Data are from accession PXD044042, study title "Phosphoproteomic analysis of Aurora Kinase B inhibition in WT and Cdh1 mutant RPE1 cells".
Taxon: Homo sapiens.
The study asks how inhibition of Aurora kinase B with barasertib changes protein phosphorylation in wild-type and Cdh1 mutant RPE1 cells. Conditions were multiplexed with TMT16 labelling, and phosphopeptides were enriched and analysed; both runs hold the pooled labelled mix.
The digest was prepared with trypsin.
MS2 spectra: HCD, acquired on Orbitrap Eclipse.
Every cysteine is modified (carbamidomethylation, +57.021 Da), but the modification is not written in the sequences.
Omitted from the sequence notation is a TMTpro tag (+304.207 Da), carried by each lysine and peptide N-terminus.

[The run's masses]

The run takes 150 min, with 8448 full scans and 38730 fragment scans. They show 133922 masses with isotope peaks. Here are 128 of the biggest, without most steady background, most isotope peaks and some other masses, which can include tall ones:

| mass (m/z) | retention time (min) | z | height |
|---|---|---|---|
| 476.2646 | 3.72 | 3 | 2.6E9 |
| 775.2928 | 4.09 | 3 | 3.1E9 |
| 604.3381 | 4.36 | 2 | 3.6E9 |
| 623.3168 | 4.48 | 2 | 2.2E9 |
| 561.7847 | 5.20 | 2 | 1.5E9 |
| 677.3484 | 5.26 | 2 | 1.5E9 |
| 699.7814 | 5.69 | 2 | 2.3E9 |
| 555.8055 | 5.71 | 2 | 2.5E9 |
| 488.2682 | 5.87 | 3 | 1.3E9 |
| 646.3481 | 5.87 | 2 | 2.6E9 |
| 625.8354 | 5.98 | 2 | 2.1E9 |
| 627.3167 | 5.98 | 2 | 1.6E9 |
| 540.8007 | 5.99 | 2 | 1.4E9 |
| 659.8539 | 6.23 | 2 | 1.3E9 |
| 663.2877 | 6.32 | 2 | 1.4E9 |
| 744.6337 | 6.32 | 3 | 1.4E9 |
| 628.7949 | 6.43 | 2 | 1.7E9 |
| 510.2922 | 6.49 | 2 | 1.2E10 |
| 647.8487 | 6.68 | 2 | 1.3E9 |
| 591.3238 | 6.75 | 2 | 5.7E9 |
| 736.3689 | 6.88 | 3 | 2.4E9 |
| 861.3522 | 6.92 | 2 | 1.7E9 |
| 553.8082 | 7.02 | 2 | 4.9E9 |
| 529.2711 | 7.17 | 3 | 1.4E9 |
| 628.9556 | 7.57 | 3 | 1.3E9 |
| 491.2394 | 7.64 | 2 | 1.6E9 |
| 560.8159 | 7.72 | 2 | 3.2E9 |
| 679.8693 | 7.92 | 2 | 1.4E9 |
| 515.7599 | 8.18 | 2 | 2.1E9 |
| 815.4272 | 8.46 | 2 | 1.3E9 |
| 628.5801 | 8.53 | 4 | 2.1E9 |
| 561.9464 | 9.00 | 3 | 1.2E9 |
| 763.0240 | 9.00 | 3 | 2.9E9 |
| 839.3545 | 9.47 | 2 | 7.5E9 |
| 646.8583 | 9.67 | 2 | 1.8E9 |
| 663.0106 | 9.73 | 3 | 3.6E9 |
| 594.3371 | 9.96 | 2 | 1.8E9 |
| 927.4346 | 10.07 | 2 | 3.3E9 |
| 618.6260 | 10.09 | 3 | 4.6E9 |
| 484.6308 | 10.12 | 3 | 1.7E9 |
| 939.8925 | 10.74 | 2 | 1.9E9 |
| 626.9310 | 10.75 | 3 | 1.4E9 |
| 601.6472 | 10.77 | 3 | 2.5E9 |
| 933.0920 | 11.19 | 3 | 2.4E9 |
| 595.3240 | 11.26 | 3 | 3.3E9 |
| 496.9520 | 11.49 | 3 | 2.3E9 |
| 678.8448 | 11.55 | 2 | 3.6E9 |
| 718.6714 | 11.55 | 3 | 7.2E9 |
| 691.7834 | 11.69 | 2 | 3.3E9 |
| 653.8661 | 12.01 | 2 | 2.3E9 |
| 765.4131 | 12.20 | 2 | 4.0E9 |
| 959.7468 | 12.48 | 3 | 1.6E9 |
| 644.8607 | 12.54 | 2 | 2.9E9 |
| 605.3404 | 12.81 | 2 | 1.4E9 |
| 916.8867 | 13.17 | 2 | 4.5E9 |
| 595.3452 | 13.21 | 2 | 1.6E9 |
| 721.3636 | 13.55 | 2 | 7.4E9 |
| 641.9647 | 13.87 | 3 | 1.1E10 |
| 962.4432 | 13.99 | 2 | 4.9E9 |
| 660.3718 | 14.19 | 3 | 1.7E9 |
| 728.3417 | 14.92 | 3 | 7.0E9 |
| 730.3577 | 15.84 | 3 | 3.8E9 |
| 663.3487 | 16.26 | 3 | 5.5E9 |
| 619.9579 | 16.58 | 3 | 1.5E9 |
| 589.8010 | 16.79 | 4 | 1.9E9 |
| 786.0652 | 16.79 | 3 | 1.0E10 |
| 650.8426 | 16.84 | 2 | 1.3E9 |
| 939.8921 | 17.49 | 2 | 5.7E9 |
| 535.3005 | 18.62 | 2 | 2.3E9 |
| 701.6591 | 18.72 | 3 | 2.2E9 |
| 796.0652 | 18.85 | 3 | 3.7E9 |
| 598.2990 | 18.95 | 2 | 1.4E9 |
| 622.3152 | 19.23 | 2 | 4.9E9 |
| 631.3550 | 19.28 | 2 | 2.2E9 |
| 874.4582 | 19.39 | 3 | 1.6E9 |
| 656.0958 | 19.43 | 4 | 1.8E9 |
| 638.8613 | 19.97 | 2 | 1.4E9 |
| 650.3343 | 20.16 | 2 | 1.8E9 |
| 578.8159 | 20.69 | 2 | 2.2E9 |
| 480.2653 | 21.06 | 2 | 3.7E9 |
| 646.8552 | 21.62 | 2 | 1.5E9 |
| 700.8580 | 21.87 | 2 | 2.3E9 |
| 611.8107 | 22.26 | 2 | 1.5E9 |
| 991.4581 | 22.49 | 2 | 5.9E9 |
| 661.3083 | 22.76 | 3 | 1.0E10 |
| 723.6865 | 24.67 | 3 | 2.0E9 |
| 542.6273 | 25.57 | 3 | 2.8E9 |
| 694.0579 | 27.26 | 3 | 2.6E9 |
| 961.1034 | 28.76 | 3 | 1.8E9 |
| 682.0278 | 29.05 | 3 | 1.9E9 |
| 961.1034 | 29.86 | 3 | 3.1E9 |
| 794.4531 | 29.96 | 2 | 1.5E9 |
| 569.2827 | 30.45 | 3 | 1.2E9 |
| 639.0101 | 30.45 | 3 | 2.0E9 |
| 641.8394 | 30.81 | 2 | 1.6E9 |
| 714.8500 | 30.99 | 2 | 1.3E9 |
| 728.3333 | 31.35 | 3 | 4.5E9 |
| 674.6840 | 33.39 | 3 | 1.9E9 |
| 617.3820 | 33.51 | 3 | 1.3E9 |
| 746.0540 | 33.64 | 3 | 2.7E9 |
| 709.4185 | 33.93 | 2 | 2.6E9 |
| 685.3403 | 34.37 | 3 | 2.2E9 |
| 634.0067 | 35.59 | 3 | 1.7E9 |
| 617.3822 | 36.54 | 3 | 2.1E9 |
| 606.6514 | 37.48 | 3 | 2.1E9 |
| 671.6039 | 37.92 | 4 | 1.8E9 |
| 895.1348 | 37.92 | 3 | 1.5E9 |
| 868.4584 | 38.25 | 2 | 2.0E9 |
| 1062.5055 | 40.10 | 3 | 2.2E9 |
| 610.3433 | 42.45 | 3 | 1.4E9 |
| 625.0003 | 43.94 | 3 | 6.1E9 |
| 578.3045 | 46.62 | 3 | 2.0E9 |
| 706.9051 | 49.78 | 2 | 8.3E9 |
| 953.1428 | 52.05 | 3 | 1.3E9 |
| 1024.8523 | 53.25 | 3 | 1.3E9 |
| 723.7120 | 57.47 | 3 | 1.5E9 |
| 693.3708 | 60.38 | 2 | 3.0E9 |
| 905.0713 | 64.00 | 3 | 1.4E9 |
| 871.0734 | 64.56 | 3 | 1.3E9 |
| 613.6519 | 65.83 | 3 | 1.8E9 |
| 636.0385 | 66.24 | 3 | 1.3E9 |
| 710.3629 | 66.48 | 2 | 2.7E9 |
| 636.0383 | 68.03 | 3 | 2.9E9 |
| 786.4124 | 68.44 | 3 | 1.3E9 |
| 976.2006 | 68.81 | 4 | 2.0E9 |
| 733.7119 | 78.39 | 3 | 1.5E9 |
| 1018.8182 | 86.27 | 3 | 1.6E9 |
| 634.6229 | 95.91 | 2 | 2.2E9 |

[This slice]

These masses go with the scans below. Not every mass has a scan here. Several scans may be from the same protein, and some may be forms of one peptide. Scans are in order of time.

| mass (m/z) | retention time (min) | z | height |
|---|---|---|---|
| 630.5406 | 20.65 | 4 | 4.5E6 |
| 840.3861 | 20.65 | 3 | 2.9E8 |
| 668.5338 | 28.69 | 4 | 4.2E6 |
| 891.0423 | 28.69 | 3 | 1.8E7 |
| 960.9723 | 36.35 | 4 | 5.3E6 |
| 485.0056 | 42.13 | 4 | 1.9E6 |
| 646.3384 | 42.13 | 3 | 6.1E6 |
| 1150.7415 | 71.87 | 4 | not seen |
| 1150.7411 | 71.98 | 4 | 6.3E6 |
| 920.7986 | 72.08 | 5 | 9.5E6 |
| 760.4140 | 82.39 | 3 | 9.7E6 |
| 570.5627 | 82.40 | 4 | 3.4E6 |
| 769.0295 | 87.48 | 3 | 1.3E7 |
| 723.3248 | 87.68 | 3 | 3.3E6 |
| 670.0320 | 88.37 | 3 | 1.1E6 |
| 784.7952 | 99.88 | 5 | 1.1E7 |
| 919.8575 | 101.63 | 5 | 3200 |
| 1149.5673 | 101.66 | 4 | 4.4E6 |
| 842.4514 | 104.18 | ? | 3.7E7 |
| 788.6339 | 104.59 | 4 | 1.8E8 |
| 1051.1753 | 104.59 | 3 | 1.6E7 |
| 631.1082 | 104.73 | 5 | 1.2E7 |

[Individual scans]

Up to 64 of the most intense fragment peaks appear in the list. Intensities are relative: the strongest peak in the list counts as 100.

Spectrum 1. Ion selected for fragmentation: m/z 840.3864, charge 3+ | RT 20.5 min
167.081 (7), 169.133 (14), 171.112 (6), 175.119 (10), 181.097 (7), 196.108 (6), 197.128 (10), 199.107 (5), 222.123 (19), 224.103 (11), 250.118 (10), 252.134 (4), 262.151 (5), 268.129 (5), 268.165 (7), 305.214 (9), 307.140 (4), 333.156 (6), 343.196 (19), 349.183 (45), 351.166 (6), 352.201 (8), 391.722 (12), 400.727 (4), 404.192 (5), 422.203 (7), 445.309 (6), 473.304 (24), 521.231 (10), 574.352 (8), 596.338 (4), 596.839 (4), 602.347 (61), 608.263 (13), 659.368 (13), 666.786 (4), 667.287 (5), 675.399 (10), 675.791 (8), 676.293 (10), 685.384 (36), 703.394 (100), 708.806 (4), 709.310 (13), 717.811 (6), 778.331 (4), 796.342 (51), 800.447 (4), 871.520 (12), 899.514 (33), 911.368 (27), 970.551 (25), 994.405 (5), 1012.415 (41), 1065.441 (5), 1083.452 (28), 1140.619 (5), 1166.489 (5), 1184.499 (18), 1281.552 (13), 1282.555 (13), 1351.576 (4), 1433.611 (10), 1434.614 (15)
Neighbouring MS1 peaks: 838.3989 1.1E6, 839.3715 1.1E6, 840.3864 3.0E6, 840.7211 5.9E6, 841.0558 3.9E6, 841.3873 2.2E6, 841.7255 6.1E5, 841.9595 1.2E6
Call: PAETPVATS[+79.9663]PTATDSTSGDSSR - probable; else PAETPVAT[+79.9663]SPTATDSTSGDSSR - unlikely
Interpreted peaks (first sequence):
ion	m/z
int PV-CO	169.133
int VA	171.112
y1	175.119
int TP-H2O	181.097
int PV	197.128
int TP	199.107
y2	262.151
int PVA	268.165
tag ion	305.214
y3	349.183
a2	445.309
b2	473.304
y5	521.231
a3	574.352
b3	602.347
y6	608.263
a4	675.399
y14-H3PO4++	675.791
y14-H3PO4++ 13C	676.293
b4-H2O	685.384
b4	703.394
y7	709.310
y8-H2O	778.331
y8	796.342
b5	800.447
a6	871.520
b6	899.514
y9	911.368
b7	970.551
y10-H2O	994.405
y10	1012.415
y11-H2O	1065.441
y11	1083.452
b9-H3PO4	1140.619
y12-H2O	1166.489
y12	1184.499
y13	1281.552
y13 13C	1282.555

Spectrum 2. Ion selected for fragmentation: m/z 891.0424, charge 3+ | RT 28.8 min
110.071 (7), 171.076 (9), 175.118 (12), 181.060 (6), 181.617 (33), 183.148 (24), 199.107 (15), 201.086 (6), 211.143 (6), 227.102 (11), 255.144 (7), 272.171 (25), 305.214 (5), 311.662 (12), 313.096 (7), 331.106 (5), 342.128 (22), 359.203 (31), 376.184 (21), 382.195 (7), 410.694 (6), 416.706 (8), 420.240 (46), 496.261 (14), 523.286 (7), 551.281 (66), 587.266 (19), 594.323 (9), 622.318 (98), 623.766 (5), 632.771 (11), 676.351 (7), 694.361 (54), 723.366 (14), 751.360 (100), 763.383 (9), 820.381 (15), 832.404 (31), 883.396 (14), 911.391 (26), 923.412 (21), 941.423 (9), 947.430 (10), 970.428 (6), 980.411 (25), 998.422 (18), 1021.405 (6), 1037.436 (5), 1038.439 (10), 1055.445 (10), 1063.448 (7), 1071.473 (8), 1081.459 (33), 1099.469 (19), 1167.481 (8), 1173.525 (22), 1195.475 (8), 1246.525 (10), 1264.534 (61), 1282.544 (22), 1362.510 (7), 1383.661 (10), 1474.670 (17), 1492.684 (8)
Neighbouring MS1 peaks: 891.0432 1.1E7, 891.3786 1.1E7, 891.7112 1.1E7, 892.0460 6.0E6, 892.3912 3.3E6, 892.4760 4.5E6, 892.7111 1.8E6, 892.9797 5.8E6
Call: DMAECSTPLPEDCS[+79.9663]PTHSPR - confident
Interpreted peaks:
ion	m/z
H immonium	110.071
y1	175.118
int PL-CO	183.148
int TP	199.107
int AE	201.086
int PL	211.143
int PE	227.102
y2-NH3	255.144
y2	272.171
tag ion	305.214
int PED	342.128
y3	359.203
y7-H3PO4++	382.195
b1	420.240
y4	496.261
a2	523.286
b2	551.281
a3	594.323
b3	622.318
y11-H3PO4++	632.771
y6-H2O	676.351
y6	694.361
a4	723.366
b4	751.360
y7-H3PO4	763.383
a5	883.396
b5	911.391
y8-H3PO4	923.412
a6	970.428
b6-H2O	980.411
b6	998.422
y9-H3PO4	1038.439
a7	1071.473
b7-H2O	1081.459
b7	1099.469
y10-H3PO4	1167.481
y11-H3PO4	1264.534
y11	1362.510
y13-H3PO4	1474.670

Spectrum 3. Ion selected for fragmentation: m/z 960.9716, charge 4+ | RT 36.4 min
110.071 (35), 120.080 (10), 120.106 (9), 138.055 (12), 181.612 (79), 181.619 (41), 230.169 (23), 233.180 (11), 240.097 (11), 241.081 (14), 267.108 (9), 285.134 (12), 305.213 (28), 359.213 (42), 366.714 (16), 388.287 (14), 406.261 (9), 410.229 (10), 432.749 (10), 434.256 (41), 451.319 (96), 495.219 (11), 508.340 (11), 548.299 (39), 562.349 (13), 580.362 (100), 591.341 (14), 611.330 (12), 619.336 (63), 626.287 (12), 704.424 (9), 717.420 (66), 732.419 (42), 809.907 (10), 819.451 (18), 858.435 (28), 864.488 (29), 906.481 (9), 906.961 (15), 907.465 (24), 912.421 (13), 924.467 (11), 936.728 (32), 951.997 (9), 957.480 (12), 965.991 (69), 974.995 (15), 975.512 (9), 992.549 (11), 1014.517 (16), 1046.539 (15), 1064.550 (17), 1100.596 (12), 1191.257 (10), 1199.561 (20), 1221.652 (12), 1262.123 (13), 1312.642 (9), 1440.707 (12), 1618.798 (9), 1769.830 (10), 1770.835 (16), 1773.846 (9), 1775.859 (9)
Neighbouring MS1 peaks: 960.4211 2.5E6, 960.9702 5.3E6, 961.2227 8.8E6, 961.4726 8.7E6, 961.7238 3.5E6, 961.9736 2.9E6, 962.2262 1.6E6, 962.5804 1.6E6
Call: ENALSSGTLQEEQRT[+79.9663]PPPGQDTQQFHEK - confident
Interpreted peaks:
ion	m/z
H immonium	110.071
F immonium	120.080
int HE	267.108
int FH	285.134
tag ion	305.213
y3++	359.213
a1	406.261
y4++	432.749
b1	434.256
y1	451.319
int PPGQD	495.219
b2	548.299
y2-H2O	562.349
y2	580.362
a3	591.341
y7++	611.330
b3	619.336
a4	704.424
y3	717.420
b4	732.419
y11++	809.907
b5	819.451
y12++	858.435
y4	864.488
b6	906.481
y13++	906.961
y13++ 13C	907.465
b14++	924.467
b15-H3PO4++	965.991
y5-NH3	975.512
y5	992.549
b16-H3PO4++	1014.517
b8-H2O	1046.539
b8	1064.550
y7	1221.652
y11	1618.798

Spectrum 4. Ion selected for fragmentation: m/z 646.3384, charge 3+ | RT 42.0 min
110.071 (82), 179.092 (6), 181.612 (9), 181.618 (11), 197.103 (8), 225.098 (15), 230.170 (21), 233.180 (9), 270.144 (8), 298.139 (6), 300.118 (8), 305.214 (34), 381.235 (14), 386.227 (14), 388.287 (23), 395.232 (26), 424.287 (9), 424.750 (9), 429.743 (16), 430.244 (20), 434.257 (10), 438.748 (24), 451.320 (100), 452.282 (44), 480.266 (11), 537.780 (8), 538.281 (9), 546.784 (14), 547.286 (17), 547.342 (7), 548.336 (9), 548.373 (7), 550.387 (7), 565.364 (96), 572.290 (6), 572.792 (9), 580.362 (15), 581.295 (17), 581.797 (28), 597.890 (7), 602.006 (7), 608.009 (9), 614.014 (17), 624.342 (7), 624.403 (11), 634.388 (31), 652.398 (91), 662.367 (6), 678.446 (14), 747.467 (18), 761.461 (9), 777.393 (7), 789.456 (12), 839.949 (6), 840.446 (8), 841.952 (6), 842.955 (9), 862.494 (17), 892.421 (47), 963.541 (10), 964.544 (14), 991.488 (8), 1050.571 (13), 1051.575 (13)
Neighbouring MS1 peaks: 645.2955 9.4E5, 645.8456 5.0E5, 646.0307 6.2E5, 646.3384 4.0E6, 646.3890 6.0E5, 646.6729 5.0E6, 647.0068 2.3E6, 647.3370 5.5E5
Call: FLSHSTDS[+79.9663]LNK - probable; else FLSHST[+79.9663]DSLNK - unlikely
Interpreted peaks (first sequence):
ion	m/z
H immonium	110.071
int SH-CO	197.103
int SH	225.098
tag ion	305.214
b4-H2O++	386.227
b4++	395.232
a1	424.287
b5-H2O++	429.743
b5++	438.748
y1	451.320
b1	452.282
b6-H2O++	480.266
b7-H2O++	537.780
b7-H2O++ 13C	538.281
b7++	546.784
b7++ 13C	547.286
y2-NH3	548.336
b2	565.364
b8-H3PO4++	581.295
a3	624.403
b3-H2O	634.388
b3	652.398
y3	678.446
y4-H3PO4	747.467
a4	761.461
b4	789.456
y5-H3PO4	862.494
y6-H3PO4	963.541
y7-H3PO4	1050.571
y7-H3PO4 13C	1051.575

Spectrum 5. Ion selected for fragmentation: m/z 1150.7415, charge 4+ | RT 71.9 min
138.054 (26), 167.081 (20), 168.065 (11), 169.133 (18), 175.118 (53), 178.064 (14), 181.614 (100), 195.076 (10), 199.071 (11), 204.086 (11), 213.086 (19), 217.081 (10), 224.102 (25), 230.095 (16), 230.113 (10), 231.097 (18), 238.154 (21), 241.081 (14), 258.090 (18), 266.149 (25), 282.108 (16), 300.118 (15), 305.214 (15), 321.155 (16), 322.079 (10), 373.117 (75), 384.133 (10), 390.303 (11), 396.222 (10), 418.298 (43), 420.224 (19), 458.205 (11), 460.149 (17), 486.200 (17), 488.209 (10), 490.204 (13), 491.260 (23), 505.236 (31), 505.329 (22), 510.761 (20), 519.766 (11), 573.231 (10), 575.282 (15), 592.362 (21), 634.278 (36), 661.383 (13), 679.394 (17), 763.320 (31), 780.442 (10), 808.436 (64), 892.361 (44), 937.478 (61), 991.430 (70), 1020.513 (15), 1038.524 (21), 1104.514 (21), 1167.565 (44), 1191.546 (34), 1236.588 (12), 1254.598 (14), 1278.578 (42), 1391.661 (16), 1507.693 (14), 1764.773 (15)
Call: LSSSEETESTQCCPGS[+79.9663]PVAQTESPCDLSSIVEEENTDR - possible; else LSSSEETESTQCCPGSPVAQTES[+79.9663]PCDLSSIVEEENTDR - possible; else LSSSEETESTQCCPGSPVAQT[+79.9663]ESPCDLSSIVEEENTDR - unlikely
Interpreted peaks (first sequence):
ion	m/z
y1	175.118
int SE-H2O	199.071
int ET-H2O	213.086
int SE	217.081
int CP-CO	230.095
int TQ	230.113
int ET	231.097
int CP	258.090
tag ion	305.214
int PGS[+79.9663]	322.079
int PCD	373.117
a1	390.303
int PVAQ	396.222
b1	418.298
int SPCD	460.149
int PCDL	486.200
y4-NH3	488.209
y4	505.236
b2	505.329
int PCDLS	573.231
b3	592.362
y5	634.278
b4-H2O	661.383
b4	679.394
y6	763.320
a5	780.442
b5	808.436
y7	892.361
b6	937.478
y8	991.430
b7-H2O	1020.513
b7	1038.524
y9	1104.514
b8	1167.565
y10	1191.546
b9-H2O	1236.588
b9	1254.598
y11	1278.578
y12	1391.661

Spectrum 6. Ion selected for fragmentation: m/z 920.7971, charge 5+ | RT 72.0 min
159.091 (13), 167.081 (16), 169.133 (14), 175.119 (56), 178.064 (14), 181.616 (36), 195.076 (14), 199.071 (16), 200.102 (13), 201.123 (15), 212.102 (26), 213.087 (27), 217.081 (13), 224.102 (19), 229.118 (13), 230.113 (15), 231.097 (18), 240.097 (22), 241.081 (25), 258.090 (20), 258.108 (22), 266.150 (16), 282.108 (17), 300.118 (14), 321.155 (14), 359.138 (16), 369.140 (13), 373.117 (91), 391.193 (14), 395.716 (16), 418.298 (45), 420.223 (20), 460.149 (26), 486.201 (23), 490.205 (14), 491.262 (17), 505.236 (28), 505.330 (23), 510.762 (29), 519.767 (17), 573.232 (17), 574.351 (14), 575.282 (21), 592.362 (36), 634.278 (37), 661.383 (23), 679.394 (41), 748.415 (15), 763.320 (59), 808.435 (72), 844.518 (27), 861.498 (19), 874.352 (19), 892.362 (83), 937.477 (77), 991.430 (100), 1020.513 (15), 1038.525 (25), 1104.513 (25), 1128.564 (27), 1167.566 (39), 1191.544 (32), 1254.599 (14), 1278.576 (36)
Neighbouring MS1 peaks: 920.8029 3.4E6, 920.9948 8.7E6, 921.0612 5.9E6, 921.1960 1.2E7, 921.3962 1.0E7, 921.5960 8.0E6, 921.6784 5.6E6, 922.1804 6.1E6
Call: LSSSEETESTQCCPGS[+79.9663]PVAQTESPCDLSSIVEEENTDR - possible; else LSSSEETESTQCCPGSPVAQTES[+79.9663]PCDLSSIVEEENTDR - possible; else LSSSEETEST[+79.9663]QCCPGSPVAQTESPCDLSSIVEEENTDR - unlikely; else LSSSEETESTQCCPGSPVAQT[+79.9663]ESPCDLSSIVEEENTDR - unlikely
Interpreted peaks (first sequence):
ion	m/z
y1	175.119
int SE-H2O	199.071
int AQ	200.102
int LS	201.123
int TQ-H2O	212.102
int ET-H2O	213.087
int SE	217.081
int DL	229.118
int TQ	230.113
int ET	231.097
int CP	258.090
int PCD	373.117
y3	391.193
b1	418.298
int SPCD	460.149
int PCDL	486.201
y4	505.236
b2	505.330
int PCDLS	573.232
b3-H2O	574.351
b3	592.362
y5	634.278
b4-H2O	661.383
b4	679.394
y6	763.320
b5	808.435
y7-H2O	874.352
y7	892.362
b6	937.477
y8	991.430
b7-H2O	1020.513
b7	1038.525
y9	1104.513
b8	1167.566
y10	1191.544
b9	1254.599
y11	1278.576

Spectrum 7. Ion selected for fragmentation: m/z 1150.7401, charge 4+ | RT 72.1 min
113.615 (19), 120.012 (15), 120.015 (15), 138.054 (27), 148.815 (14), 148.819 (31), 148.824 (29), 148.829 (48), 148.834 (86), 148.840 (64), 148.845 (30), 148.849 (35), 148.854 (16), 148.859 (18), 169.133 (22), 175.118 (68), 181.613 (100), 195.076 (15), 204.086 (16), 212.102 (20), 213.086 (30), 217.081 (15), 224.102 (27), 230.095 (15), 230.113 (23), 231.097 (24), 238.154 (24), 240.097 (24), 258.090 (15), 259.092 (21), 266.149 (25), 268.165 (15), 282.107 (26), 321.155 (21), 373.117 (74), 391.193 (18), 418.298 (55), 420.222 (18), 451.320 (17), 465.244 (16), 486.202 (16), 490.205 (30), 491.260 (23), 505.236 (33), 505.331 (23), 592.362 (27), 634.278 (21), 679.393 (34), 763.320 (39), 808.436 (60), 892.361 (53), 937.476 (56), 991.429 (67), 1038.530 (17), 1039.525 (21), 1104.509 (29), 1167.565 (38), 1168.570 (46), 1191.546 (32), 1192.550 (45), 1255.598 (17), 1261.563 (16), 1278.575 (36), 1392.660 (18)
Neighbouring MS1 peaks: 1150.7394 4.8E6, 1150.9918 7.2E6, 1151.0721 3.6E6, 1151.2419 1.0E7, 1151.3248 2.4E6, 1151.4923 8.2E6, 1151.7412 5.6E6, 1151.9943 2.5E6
Call: LSSSEETESTQCCPGS[+79.9663]PVAQTESPCDLSSIVEEENTDR - unlikely; else LSSSEETESTQCCPGSPVAQTES[+79.9663]PCDLSSIVEEENTDR - unlikely; else LSSSEETES[+79.9663]TQCCPGSPVAQTESPCDLSSIVEEENTDR - unlikely; else LSSSEETEST[+79.9663]QCCPGSPVAQTESPCDLSSIVEEENTDR - unlikely
Interpreted peaks (first sequence):
ion	m/z
y1	175.118
int PVA	268.165
int PCD	373.117
y3	391.193
b1	418.298
int PCDL	486.202
y4	505.236
b2	505.331
b3	592.362
y5	634.278
b4	679.393
y6	763.320
b5	808.436
y7	892.361
b6	937.476
y8	991.429
b7	1038.530
b7 13C	1039.525
y9	1104.509
b8	1167.565
b8 13C	1168.570
y10	1191.546
y10 13C	1192.550
y11	1278.575

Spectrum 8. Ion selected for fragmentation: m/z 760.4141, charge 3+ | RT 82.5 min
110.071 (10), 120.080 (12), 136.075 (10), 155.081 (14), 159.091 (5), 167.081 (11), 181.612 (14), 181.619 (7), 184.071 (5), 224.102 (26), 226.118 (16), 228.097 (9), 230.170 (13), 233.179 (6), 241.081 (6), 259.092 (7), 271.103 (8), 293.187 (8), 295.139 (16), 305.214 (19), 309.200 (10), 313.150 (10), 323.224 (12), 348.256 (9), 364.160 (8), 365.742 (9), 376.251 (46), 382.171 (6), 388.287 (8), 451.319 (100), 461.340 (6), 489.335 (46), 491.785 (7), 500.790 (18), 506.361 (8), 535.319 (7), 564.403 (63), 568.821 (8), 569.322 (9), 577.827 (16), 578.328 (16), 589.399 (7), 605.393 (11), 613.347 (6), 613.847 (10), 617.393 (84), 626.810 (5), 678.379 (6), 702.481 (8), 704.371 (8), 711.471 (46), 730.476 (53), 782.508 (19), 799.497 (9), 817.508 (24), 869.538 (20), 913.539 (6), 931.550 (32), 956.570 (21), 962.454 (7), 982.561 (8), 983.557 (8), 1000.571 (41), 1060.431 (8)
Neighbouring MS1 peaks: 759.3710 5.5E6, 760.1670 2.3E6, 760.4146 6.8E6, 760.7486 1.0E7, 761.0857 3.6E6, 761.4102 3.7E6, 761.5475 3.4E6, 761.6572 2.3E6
Call: ALQLSNS[+79.9663]PGASSAFLK - confident
Interpreted peaks:
ion	m/z
F immonium	120.080
int PG	155.081
int PGA	226.118
tag ion	305.214
int PGAS	313.150
a1	348.256
b1	376.251
y1	451.319
a2	461.340
b2	489.335
y2	564.403
a3	589.399
b3	617.393
a4	702.481
y3	711.471
b4	730.476
y4	782.508
b5-H2O	799.497
b5	817.508
y5	869.538
b6-H2O	913.539
b6	931.550
y6	956.570
b7-H3PO4	1000.571

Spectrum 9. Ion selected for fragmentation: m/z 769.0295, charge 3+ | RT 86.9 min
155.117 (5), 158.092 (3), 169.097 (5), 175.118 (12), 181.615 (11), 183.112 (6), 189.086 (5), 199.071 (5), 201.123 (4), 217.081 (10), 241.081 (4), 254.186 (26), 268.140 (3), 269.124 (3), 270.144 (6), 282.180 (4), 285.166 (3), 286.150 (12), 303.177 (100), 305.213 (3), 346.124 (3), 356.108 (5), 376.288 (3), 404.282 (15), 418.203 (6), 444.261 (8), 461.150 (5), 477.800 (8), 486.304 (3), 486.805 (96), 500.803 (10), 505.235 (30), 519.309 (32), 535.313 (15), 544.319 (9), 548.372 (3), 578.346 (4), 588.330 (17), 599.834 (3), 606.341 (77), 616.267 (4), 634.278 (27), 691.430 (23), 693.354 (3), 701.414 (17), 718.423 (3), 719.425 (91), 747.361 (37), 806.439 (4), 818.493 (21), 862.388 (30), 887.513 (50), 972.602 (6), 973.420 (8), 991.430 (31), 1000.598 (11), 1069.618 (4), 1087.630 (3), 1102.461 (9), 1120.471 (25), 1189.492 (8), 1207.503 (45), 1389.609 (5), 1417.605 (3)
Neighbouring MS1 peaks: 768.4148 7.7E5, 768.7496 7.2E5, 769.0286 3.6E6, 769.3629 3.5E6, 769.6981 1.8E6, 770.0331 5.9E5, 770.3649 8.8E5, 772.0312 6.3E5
Call: VDSLVS[+79.9663]LSEEDLESDQR - confident
Interpreted peaks:
ion	m/z
y1-NH3	158.092
y1	175.118
int SL-H2O	183.112
int SE-CO	189.086
int SE-H2O	199.071
int SL	201.123
int SE	217.081
y2-H2O	285.166
y2-NH3	286.150
y2	303.177
tag ion	305.213
int SEE	346.124
a1	376.288
b1	404.282
y3	418.203
int SEED	461.150
y4	505.235
b2	519.309
a3	578.346
b3-H2O	588.330
b3	606.341
y5-H2O	616.267
y5	634.278
a4	691.430
b4-H2O	701.414
b4	719.425
y6	747.361
b5	818.493
y7	862.388
b6-H3PO4	887.513
y8-H2O	973.420
y8	991.430
b7-H3PO4	1000.598
b8-H3PO4	1087.630
y9-H2O	1102.461
y9	1120.471
y10-H2O	1189.492
y10	1207.503
y12-H3PO4	1389.609

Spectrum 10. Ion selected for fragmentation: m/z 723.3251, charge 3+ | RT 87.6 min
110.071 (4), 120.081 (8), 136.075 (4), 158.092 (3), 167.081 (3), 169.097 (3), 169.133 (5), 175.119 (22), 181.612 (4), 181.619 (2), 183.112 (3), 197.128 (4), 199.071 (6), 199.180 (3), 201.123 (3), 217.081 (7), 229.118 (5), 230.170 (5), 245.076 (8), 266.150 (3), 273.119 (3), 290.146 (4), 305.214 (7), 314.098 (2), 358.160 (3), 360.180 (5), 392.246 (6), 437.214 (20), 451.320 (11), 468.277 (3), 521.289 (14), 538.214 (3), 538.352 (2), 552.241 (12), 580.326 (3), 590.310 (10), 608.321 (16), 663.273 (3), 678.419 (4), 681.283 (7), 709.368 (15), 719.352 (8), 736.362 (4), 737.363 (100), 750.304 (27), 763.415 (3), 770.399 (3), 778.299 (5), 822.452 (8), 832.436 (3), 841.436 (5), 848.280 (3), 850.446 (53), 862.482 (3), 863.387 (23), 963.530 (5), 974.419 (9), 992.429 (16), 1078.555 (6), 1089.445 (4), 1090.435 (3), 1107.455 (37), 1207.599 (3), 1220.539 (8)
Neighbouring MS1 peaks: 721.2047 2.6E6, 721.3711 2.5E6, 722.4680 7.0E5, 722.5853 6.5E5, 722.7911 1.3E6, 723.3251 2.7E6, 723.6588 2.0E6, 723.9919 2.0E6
Call: SESELIDELS[+79.9663]EDFDR - confident
Interpreted peaks:
ion	m/z
F immonium	120.081
y1-NH3	158.092
y1	175.119
int ES-H2O	199.071
int ID-CO	201.123
int ES	217.081
int ID	229.118
int DE	245.076
y2-NH3	273.119
y2	290.146
tag ion	305.214
int IDE	358.160
b1	392.246
y3	437.214
b2	521.289
y4	552.241
a3	580.326
b3-H2O	590.310
b3	608.321
y5-H2O	663.273
y5	681.283
a4	709.368
b4-H2O	719.352
b4	737.363
y6-H3PO4	750.304
a5	822.452
b5-H2O	832.436
y6	848.280
b5	850.446
y7-H3PO4	863.387
b6	963.530
y8-H3PO4	992.429
b7	1078.555
y9-H3PO4	1107.455
b8	1207.599
y10-H3PO4	1220.539

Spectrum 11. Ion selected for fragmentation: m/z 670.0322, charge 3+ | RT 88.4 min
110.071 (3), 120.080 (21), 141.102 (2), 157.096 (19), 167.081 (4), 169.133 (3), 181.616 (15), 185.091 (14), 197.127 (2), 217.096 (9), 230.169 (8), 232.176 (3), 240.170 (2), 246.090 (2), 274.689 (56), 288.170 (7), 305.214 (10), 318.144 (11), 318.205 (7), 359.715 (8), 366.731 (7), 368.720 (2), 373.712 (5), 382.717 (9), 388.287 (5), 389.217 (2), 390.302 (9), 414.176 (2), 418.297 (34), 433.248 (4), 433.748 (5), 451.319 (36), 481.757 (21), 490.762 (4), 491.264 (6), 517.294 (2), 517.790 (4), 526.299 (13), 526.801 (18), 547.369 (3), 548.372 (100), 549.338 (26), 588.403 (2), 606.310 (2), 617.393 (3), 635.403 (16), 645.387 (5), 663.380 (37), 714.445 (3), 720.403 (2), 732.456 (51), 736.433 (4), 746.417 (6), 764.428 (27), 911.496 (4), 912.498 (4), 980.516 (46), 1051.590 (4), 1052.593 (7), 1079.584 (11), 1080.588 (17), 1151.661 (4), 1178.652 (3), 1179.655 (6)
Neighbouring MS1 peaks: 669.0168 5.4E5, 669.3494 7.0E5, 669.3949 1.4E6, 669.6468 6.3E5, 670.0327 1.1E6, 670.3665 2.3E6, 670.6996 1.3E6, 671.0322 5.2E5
Call: IMNTFS[+79.9663]VVPSPK - confident
Interpreted peaks:
ion	m/z
F immonium	120.080
int PS-CO	157.096
int PS-H2O	167.081
int VP-CO	169.133
int PS	185.091
int VP	197.127
int MN	246.090
y2++	274.689
tag ion	305.214
y3++	318.205
y4++	366.731
a1	390.302
b1	418.297
y1	451.319
y2	548.372
b2	549.338
y3-H2O	617.393
y3	635.403
b3	663.380
y4-H2O	714.445
y4	732.456
a4	736.433
b4-H2O	746.417
b4	764.428
b5	911.496
b5 13C	912.498
b6-H3PO4	980.516
b7-H3PO4	1079.584
b8-H3PO4	1178.652

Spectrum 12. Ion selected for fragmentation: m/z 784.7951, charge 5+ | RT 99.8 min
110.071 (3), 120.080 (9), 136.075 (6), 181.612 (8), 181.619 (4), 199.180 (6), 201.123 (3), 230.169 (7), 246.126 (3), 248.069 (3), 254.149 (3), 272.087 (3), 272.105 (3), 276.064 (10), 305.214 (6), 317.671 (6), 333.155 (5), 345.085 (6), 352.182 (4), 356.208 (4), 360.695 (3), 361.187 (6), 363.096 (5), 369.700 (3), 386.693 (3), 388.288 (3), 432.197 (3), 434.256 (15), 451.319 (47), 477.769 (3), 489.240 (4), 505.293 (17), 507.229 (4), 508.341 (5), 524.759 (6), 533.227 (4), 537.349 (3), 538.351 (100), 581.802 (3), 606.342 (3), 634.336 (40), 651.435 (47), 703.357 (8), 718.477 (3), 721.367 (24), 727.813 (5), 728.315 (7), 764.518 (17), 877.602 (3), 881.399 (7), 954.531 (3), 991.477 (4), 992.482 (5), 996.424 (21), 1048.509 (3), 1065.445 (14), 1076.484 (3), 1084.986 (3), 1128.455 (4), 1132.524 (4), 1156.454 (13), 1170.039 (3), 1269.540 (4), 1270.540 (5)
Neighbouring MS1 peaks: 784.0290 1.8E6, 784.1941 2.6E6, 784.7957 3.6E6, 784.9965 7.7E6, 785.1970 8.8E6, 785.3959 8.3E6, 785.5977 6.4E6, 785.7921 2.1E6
Call: EAESCDCLQGFQLTHSLGGGTGSGMGTLLISK - likely; else EAESCDCLQGFQLTHSLGGGTGSGMGTLLLSK - unlikely
Interpreted peaks (first sequence):
ion	m/z
H immonium	110.071
F immonium	120.080
int SL	201.123
int SC	248.069
int CD	276.064
tag ion	305.214
int QGF	333.155
int SCD-H2O	345.085
int SCD	363.096
b1	434.256
y1	451.319
b2	505.293
y2	538.351
a3	606.342
b3	634.336
y3	651.435
b4-H2O	703.357
b4	721.367
y4	764.518
y5	877.602
b5	881.399
b6	996.424
a7	1128.455
b17-NH3++	1132.524
b7	1156.454
b8	1269.540
b8 13C	1270.540

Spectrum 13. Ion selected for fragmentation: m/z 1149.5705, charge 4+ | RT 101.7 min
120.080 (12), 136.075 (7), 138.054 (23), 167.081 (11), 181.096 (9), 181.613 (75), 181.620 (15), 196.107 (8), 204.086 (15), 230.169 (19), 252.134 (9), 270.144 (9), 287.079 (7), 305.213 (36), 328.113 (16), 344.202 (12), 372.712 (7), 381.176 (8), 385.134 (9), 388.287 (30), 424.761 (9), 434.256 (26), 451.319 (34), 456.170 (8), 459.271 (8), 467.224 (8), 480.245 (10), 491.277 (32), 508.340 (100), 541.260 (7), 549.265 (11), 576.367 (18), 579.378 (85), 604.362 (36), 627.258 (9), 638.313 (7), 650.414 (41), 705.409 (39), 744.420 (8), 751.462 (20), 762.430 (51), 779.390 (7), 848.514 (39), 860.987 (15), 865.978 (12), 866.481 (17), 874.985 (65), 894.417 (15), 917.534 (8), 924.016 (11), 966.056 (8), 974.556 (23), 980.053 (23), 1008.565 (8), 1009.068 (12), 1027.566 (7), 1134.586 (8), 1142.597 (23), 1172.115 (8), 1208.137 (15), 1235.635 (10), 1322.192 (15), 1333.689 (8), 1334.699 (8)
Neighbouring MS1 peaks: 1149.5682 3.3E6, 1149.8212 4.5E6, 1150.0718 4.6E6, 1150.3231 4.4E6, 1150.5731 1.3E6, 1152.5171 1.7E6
Call: EGITGPPADSSKPIGPDDAIDALSSDFTCGS[+79.9663]PTAAGK - confident
Interpreted peaks:
ion	m/z
F immonium	120.080
int GPP	252.134
int PTA	270.144
tag ion	305.213
int PDD	328.113
int PPAD	381.176
int GPDD	385.134
y6++	424.761
b1	434.256
y1	451.319
y7-H3PO4++	459.271
int PIGPD	480.245
b2	491.277
y2	508.340
a3	576.367
y3	579.378
b3	604.362
int PDDAID	627.258
y4	650.414
b4	705.409
b5-H2O	744.420
y5	751.462
b5	762.430
y6	848.514
b12-H2O++	865.978
b12-H2O++ 13C	866.481
b12++	874.985
y7-H3PO4	917.534
y8-H3PO4	974.556
b14++	980.053
b15++	1008.565
b15++ 13C	1009.068
b8	1027.566
y9-H3PO4	1134.586
b9	1142.597
b18++	1172.115
y10-H3PO4	1235.635

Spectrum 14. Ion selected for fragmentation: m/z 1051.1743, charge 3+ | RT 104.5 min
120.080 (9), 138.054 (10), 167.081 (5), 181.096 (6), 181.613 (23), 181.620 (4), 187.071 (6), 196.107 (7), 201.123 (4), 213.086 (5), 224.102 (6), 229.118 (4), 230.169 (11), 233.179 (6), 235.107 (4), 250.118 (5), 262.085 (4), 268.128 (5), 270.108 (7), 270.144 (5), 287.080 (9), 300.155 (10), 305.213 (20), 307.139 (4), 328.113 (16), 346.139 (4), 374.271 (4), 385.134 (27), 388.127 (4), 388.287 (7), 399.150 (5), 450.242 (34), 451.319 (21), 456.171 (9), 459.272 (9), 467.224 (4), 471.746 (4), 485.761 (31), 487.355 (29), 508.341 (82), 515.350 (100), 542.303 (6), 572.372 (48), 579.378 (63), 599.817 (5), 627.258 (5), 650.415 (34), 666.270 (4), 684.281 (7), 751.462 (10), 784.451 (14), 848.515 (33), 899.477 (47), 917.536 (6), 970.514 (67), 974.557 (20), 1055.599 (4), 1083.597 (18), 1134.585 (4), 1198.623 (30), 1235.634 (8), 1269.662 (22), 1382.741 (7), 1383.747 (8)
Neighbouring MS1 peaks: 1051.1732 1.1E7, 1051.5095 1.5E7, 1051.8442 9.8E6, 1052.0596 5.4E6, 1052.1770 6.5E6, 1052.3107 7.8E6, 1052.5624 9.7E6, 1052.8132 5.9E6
Relative to scan 13, the neutral mass is about 1443.75 Da lighter. The peaks in common include that scan's y1, y2, y3, y4, y5 and y6.
Call: PIGPDDAIDALSSDFTCGS[+79.9663]PTAAGK - confident
Interpreted peaks:
ion	m/z
F immonium	120.080
int DA	187.071
int LS	201.123
int PD	213.086
int ID	229.118
int TC	262.085
int GPD	270.108
int PTA	270.144
int DAI	300.155
tag ion	305.213
int PDD	328.113
a1	374.271
int GPDD	385.134
int PDDA	399.150
y1	451.319
y7-H3PO4++	459.272
a2	487.355
y2	508.341
b2	515.350
b3	572.372
y3	579.378
int PDDAID	627.258
y4	650.415
y5	751.462
b5	784.451
y6	848.515
b6	899.477
y7-H3PO4	917.536
b7	970.514
y8-H3PO4	974.557
a8	1055.599
b8	1083.597
y9-H3PO4	1134.585
b9	1198.623
y10-H3PO4	1235.634
b10	1269.662
b11	1382.741
b11 13C	1383.747

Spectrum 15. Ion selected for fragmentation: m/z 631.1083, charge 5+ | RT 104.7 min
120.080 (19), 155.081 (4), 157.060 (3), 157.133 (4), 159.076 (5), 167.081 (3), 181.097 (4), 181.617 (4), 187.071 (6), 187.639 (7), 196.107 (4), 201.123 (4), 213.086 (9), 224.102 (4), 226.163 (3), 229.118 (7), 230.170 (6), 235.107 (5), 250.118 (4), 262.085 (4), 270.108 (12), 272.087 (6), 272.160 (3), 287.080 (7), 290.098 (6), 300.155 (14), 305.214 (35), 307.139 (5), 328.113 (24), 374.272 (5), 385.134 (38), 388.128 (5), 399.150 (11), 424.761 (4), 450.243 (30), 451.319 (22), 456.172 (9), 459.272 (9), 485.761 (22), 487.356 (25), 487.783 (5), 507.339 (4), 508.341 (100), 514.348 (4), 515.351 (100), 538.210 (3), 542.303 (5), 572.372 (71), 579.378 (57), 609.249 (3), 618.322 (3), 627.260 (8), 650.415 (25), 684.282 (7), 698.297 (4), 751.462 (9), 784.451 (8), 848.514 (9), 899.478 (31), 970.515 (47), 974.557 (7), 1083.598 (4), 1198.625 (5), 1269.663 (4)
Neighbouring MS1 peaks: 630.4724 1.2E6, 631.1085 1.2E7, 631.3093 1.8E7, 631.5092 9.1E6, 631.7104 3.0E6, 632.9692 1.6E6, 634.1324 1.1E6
The same neutral mass as scan 14, at another charge and at about the same time. The peaks in common include scan 14's b9, b10, y1, y2, y3, y4, y5 and y6.
Call: PIGPDDAIDALSSDFTCGS[+79.9663]PTAAGK - confident
Interpreted peaks:
ion	m/z
F immonium	120.080
int GP	155.081
int DA-CO	159.076
int DA	187.071
int LS	201.123
int PD	213.086
y1++	226.163
int ID	229.118
int TC	262.085
int GPD	270.108
int SSD-H2O	272.087
int ALS	272.160
int SSD	290.098
int DAI	300.155
tag ion	305.214
int PDD	328.113
a1	374.272
int GPDD	385.134
int PDDA	399.150
y6++	424.761
y1	451.319
y7-H3PO4++	459.272
a2	487.356
y8-H3PO4++	487.783
y2	508.341
b2	515.351
b3	572.372
y3	579.378
y10-H3PO4++	618.322
int PDDAID	627.260
y4	650.415
y5	751.462
b5	784.451
y6	848.514
b6	899.478
b7	970.515
y8-H3PO4	974.557
b8	1083.598
b9	1198.625
b10	1269.663

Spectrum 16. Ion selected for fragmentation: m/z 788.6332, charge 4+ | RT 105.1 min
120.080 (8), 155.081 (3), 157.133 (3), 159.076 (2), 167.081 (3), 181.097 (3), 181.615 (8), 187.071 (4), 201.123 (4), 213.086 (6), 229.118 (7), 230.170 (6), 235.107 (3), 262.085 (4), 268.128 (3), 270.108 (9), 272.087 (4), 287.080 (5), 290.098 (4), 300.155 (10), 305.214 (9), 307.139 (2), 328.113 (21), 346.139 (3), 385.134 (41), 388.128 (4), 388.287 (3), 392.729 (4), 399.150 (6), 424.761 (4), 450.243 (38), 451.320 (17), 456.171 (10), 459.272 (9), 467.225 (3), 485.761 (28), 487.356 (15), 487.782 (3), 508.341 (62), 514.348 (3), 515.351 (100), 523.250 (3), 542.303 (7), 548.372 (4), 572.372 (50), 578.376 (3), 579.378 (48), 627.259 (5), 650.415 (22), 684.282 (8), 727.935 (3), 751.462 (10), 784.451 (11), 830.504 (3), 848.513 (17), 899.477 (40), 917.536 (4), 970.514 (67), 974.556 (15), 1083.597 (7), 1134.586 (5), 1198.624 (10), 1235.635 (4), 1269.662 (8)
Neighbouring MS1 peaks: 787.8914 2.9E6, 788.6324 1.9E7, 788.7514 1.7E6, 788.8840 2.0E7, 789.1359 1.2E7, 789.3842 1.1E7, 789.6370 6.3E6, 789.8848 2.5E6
Same neutral mass as scan 15, in a different charge state and at about the same time. The peaks in common include that scan's b10, y1, y2, y3, y4, y5, y6 and y6++.
Call: PIGPDDAIDALSSDFTCGS[+79.9663]PTAAGK - confident
Interpreted peaks:
ion	m/z
F immonium	120.080
int GP	155.081
int DA-CO	159.076
int DA	187.071
int LS	201.123
int PD	213.086
int ID	229.118
int TC	262.085
int GPD	270.108
int SSD-H2O	272.087
int SSD	290.098
int DAI	300.155
tag ion	305.214
int PDD	328.113
int GPDD	385.134
int PDDA	399.150
y6++	424.761
y1	451.320
y7-H3PO4++	459.272
a2	487.356
y8-H3PO4++	487.782
y2	508.341
b2	515.351
b3	572.372
y3	579.378
int PDDAID	627.259
y4	650.415
y5	751.462
b5	784.451
y6-H2O	830.504
y6	848.513
b6	899.477
y7-H3PO4	917.536
b7	970.514
y8-H3PO4	974.556
b8	1083.597
y9-H3PO4	1134.586
b9	1198.624
y10-H3PO4	1235.635
b10	1269.662

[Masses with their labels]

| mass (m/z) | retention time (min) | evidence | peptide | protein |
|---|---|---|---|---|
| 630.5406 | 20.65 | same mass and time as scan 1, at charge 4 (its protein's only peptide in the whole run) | PAETPVATS[+79.9663]PTATDSTSGDSSR (site uncertain) | RAD23B (rests on one peptide) |
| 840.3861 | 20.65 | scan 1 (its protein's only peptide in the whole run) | PAETPVATS[+79.9663]PTATDSTSGDSSR (site uncertain) | RAD23B (rests on one peptide) |
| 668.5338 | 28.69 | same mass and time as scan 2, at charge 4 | DMAECSTPLPEDCS[+79.9663]PTHSPR | AKAP13 |
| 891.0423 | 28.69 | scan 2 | DMAECSTPLPEDCS[+79.9663]PTHSPR | AKAP13 |
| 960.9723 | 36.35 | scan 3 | ENALSSGTLQEEQRT[+79.9663]PPPGQDTQQFHEK | AKAP13 |
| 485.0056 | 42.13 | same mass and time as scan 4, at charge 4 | FLSHSTDS[+79.9663]LNK (site uncertain) | AKAP13 |
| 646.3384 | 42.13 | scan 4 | FLSHSTDS[+79.9663]LNK (site uncertain) | AKAP13 |
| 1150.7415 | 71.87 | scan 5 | LSSSEETESTQCCPGS[+79.9663]PVAQTESPCDLSSIVEEENTDR (site uncertain) | AKAP13 |
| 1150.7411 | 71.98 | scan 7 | LSSSEETESTQCCPGS[+79.9663]PVAQTESPCDLSSIVEEENTDR (site uncertain) | AKAP13 |
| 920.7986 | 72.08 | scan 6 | LSSSEETESTQCCPGS[+79.9663]PVAQTESPCDLSSIVEEENTDR (site uncertain) | AKAP13 |
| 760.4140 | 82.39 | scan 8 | ALQLSNS[+79.9663]PGASSAFLK | AKAP13 |
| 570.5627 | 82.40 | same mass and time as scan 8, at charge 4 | ALQLSNS[+79.9663]PGASSAFLK | AKAP13 |
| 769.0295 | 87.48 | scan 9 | VDSLVS[+79.9663]LSEEDLESDQR | AKAP13 |
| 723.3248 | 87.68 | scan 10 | SESELIDELS[+79.9663]EDFDR | CAST |
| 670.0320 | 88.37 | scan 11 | IMNTFS[+79.9663]VVPSPK | TUBB (or a close relative) |
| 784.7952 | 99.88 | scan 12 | EAESCDCLQGFQLTHSLGGGTGSGMGTLLISK (I or L uncertain) | TUBB (or a close relative) |
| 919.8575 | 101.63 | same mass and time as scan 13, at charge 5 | EGITGPPADSSKPIGPDDAIDALSSDFTCGS[+79.9663]PTAAGK | CAST |
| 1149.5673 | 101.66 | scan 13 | EGITGPPADSSKPIGPDDAIDALSSDFTCGS[+79.9663]PTAAGK | CAST |
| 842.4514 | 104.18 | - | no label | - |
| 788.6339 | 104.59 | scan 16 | PIGPDDAIDALSSDFTCGS[+79.9663]PTAAGK | CAST |
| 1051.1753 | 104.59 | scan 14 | PIGPDDAIDALSSDFTCGS[+79.9663]PTAAGK | CAST |
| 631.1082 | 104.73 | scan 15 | PIGPDDAIDALSSDFTCGS[+79.9663]PTAAGK | CAST |

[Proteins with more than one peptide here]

- Scans 2, 3, 4, 5, 6, 7, 8 and 9: 6 peptides of A-kinase anchor protein 13 (AKAP13, Q12802). These scans cover residues 330-367, 939-966, 977-992, 1640-1656, 1925-1935 and 2385-2404 of its 2813 residues.
- Scans 10, 13, 14, 15 and 16: 3 peptides of Calpastatin (CAST, P20810). These scans cover residues 213-249 and 364-378 of its 708 residues.
- Scans 11 and 12: 2 peptides of Tubulin beta chain (TUBB, P07437). These scans cover residues 123-154 and 163-174 of its 444 residues. Each could also come from a close relative.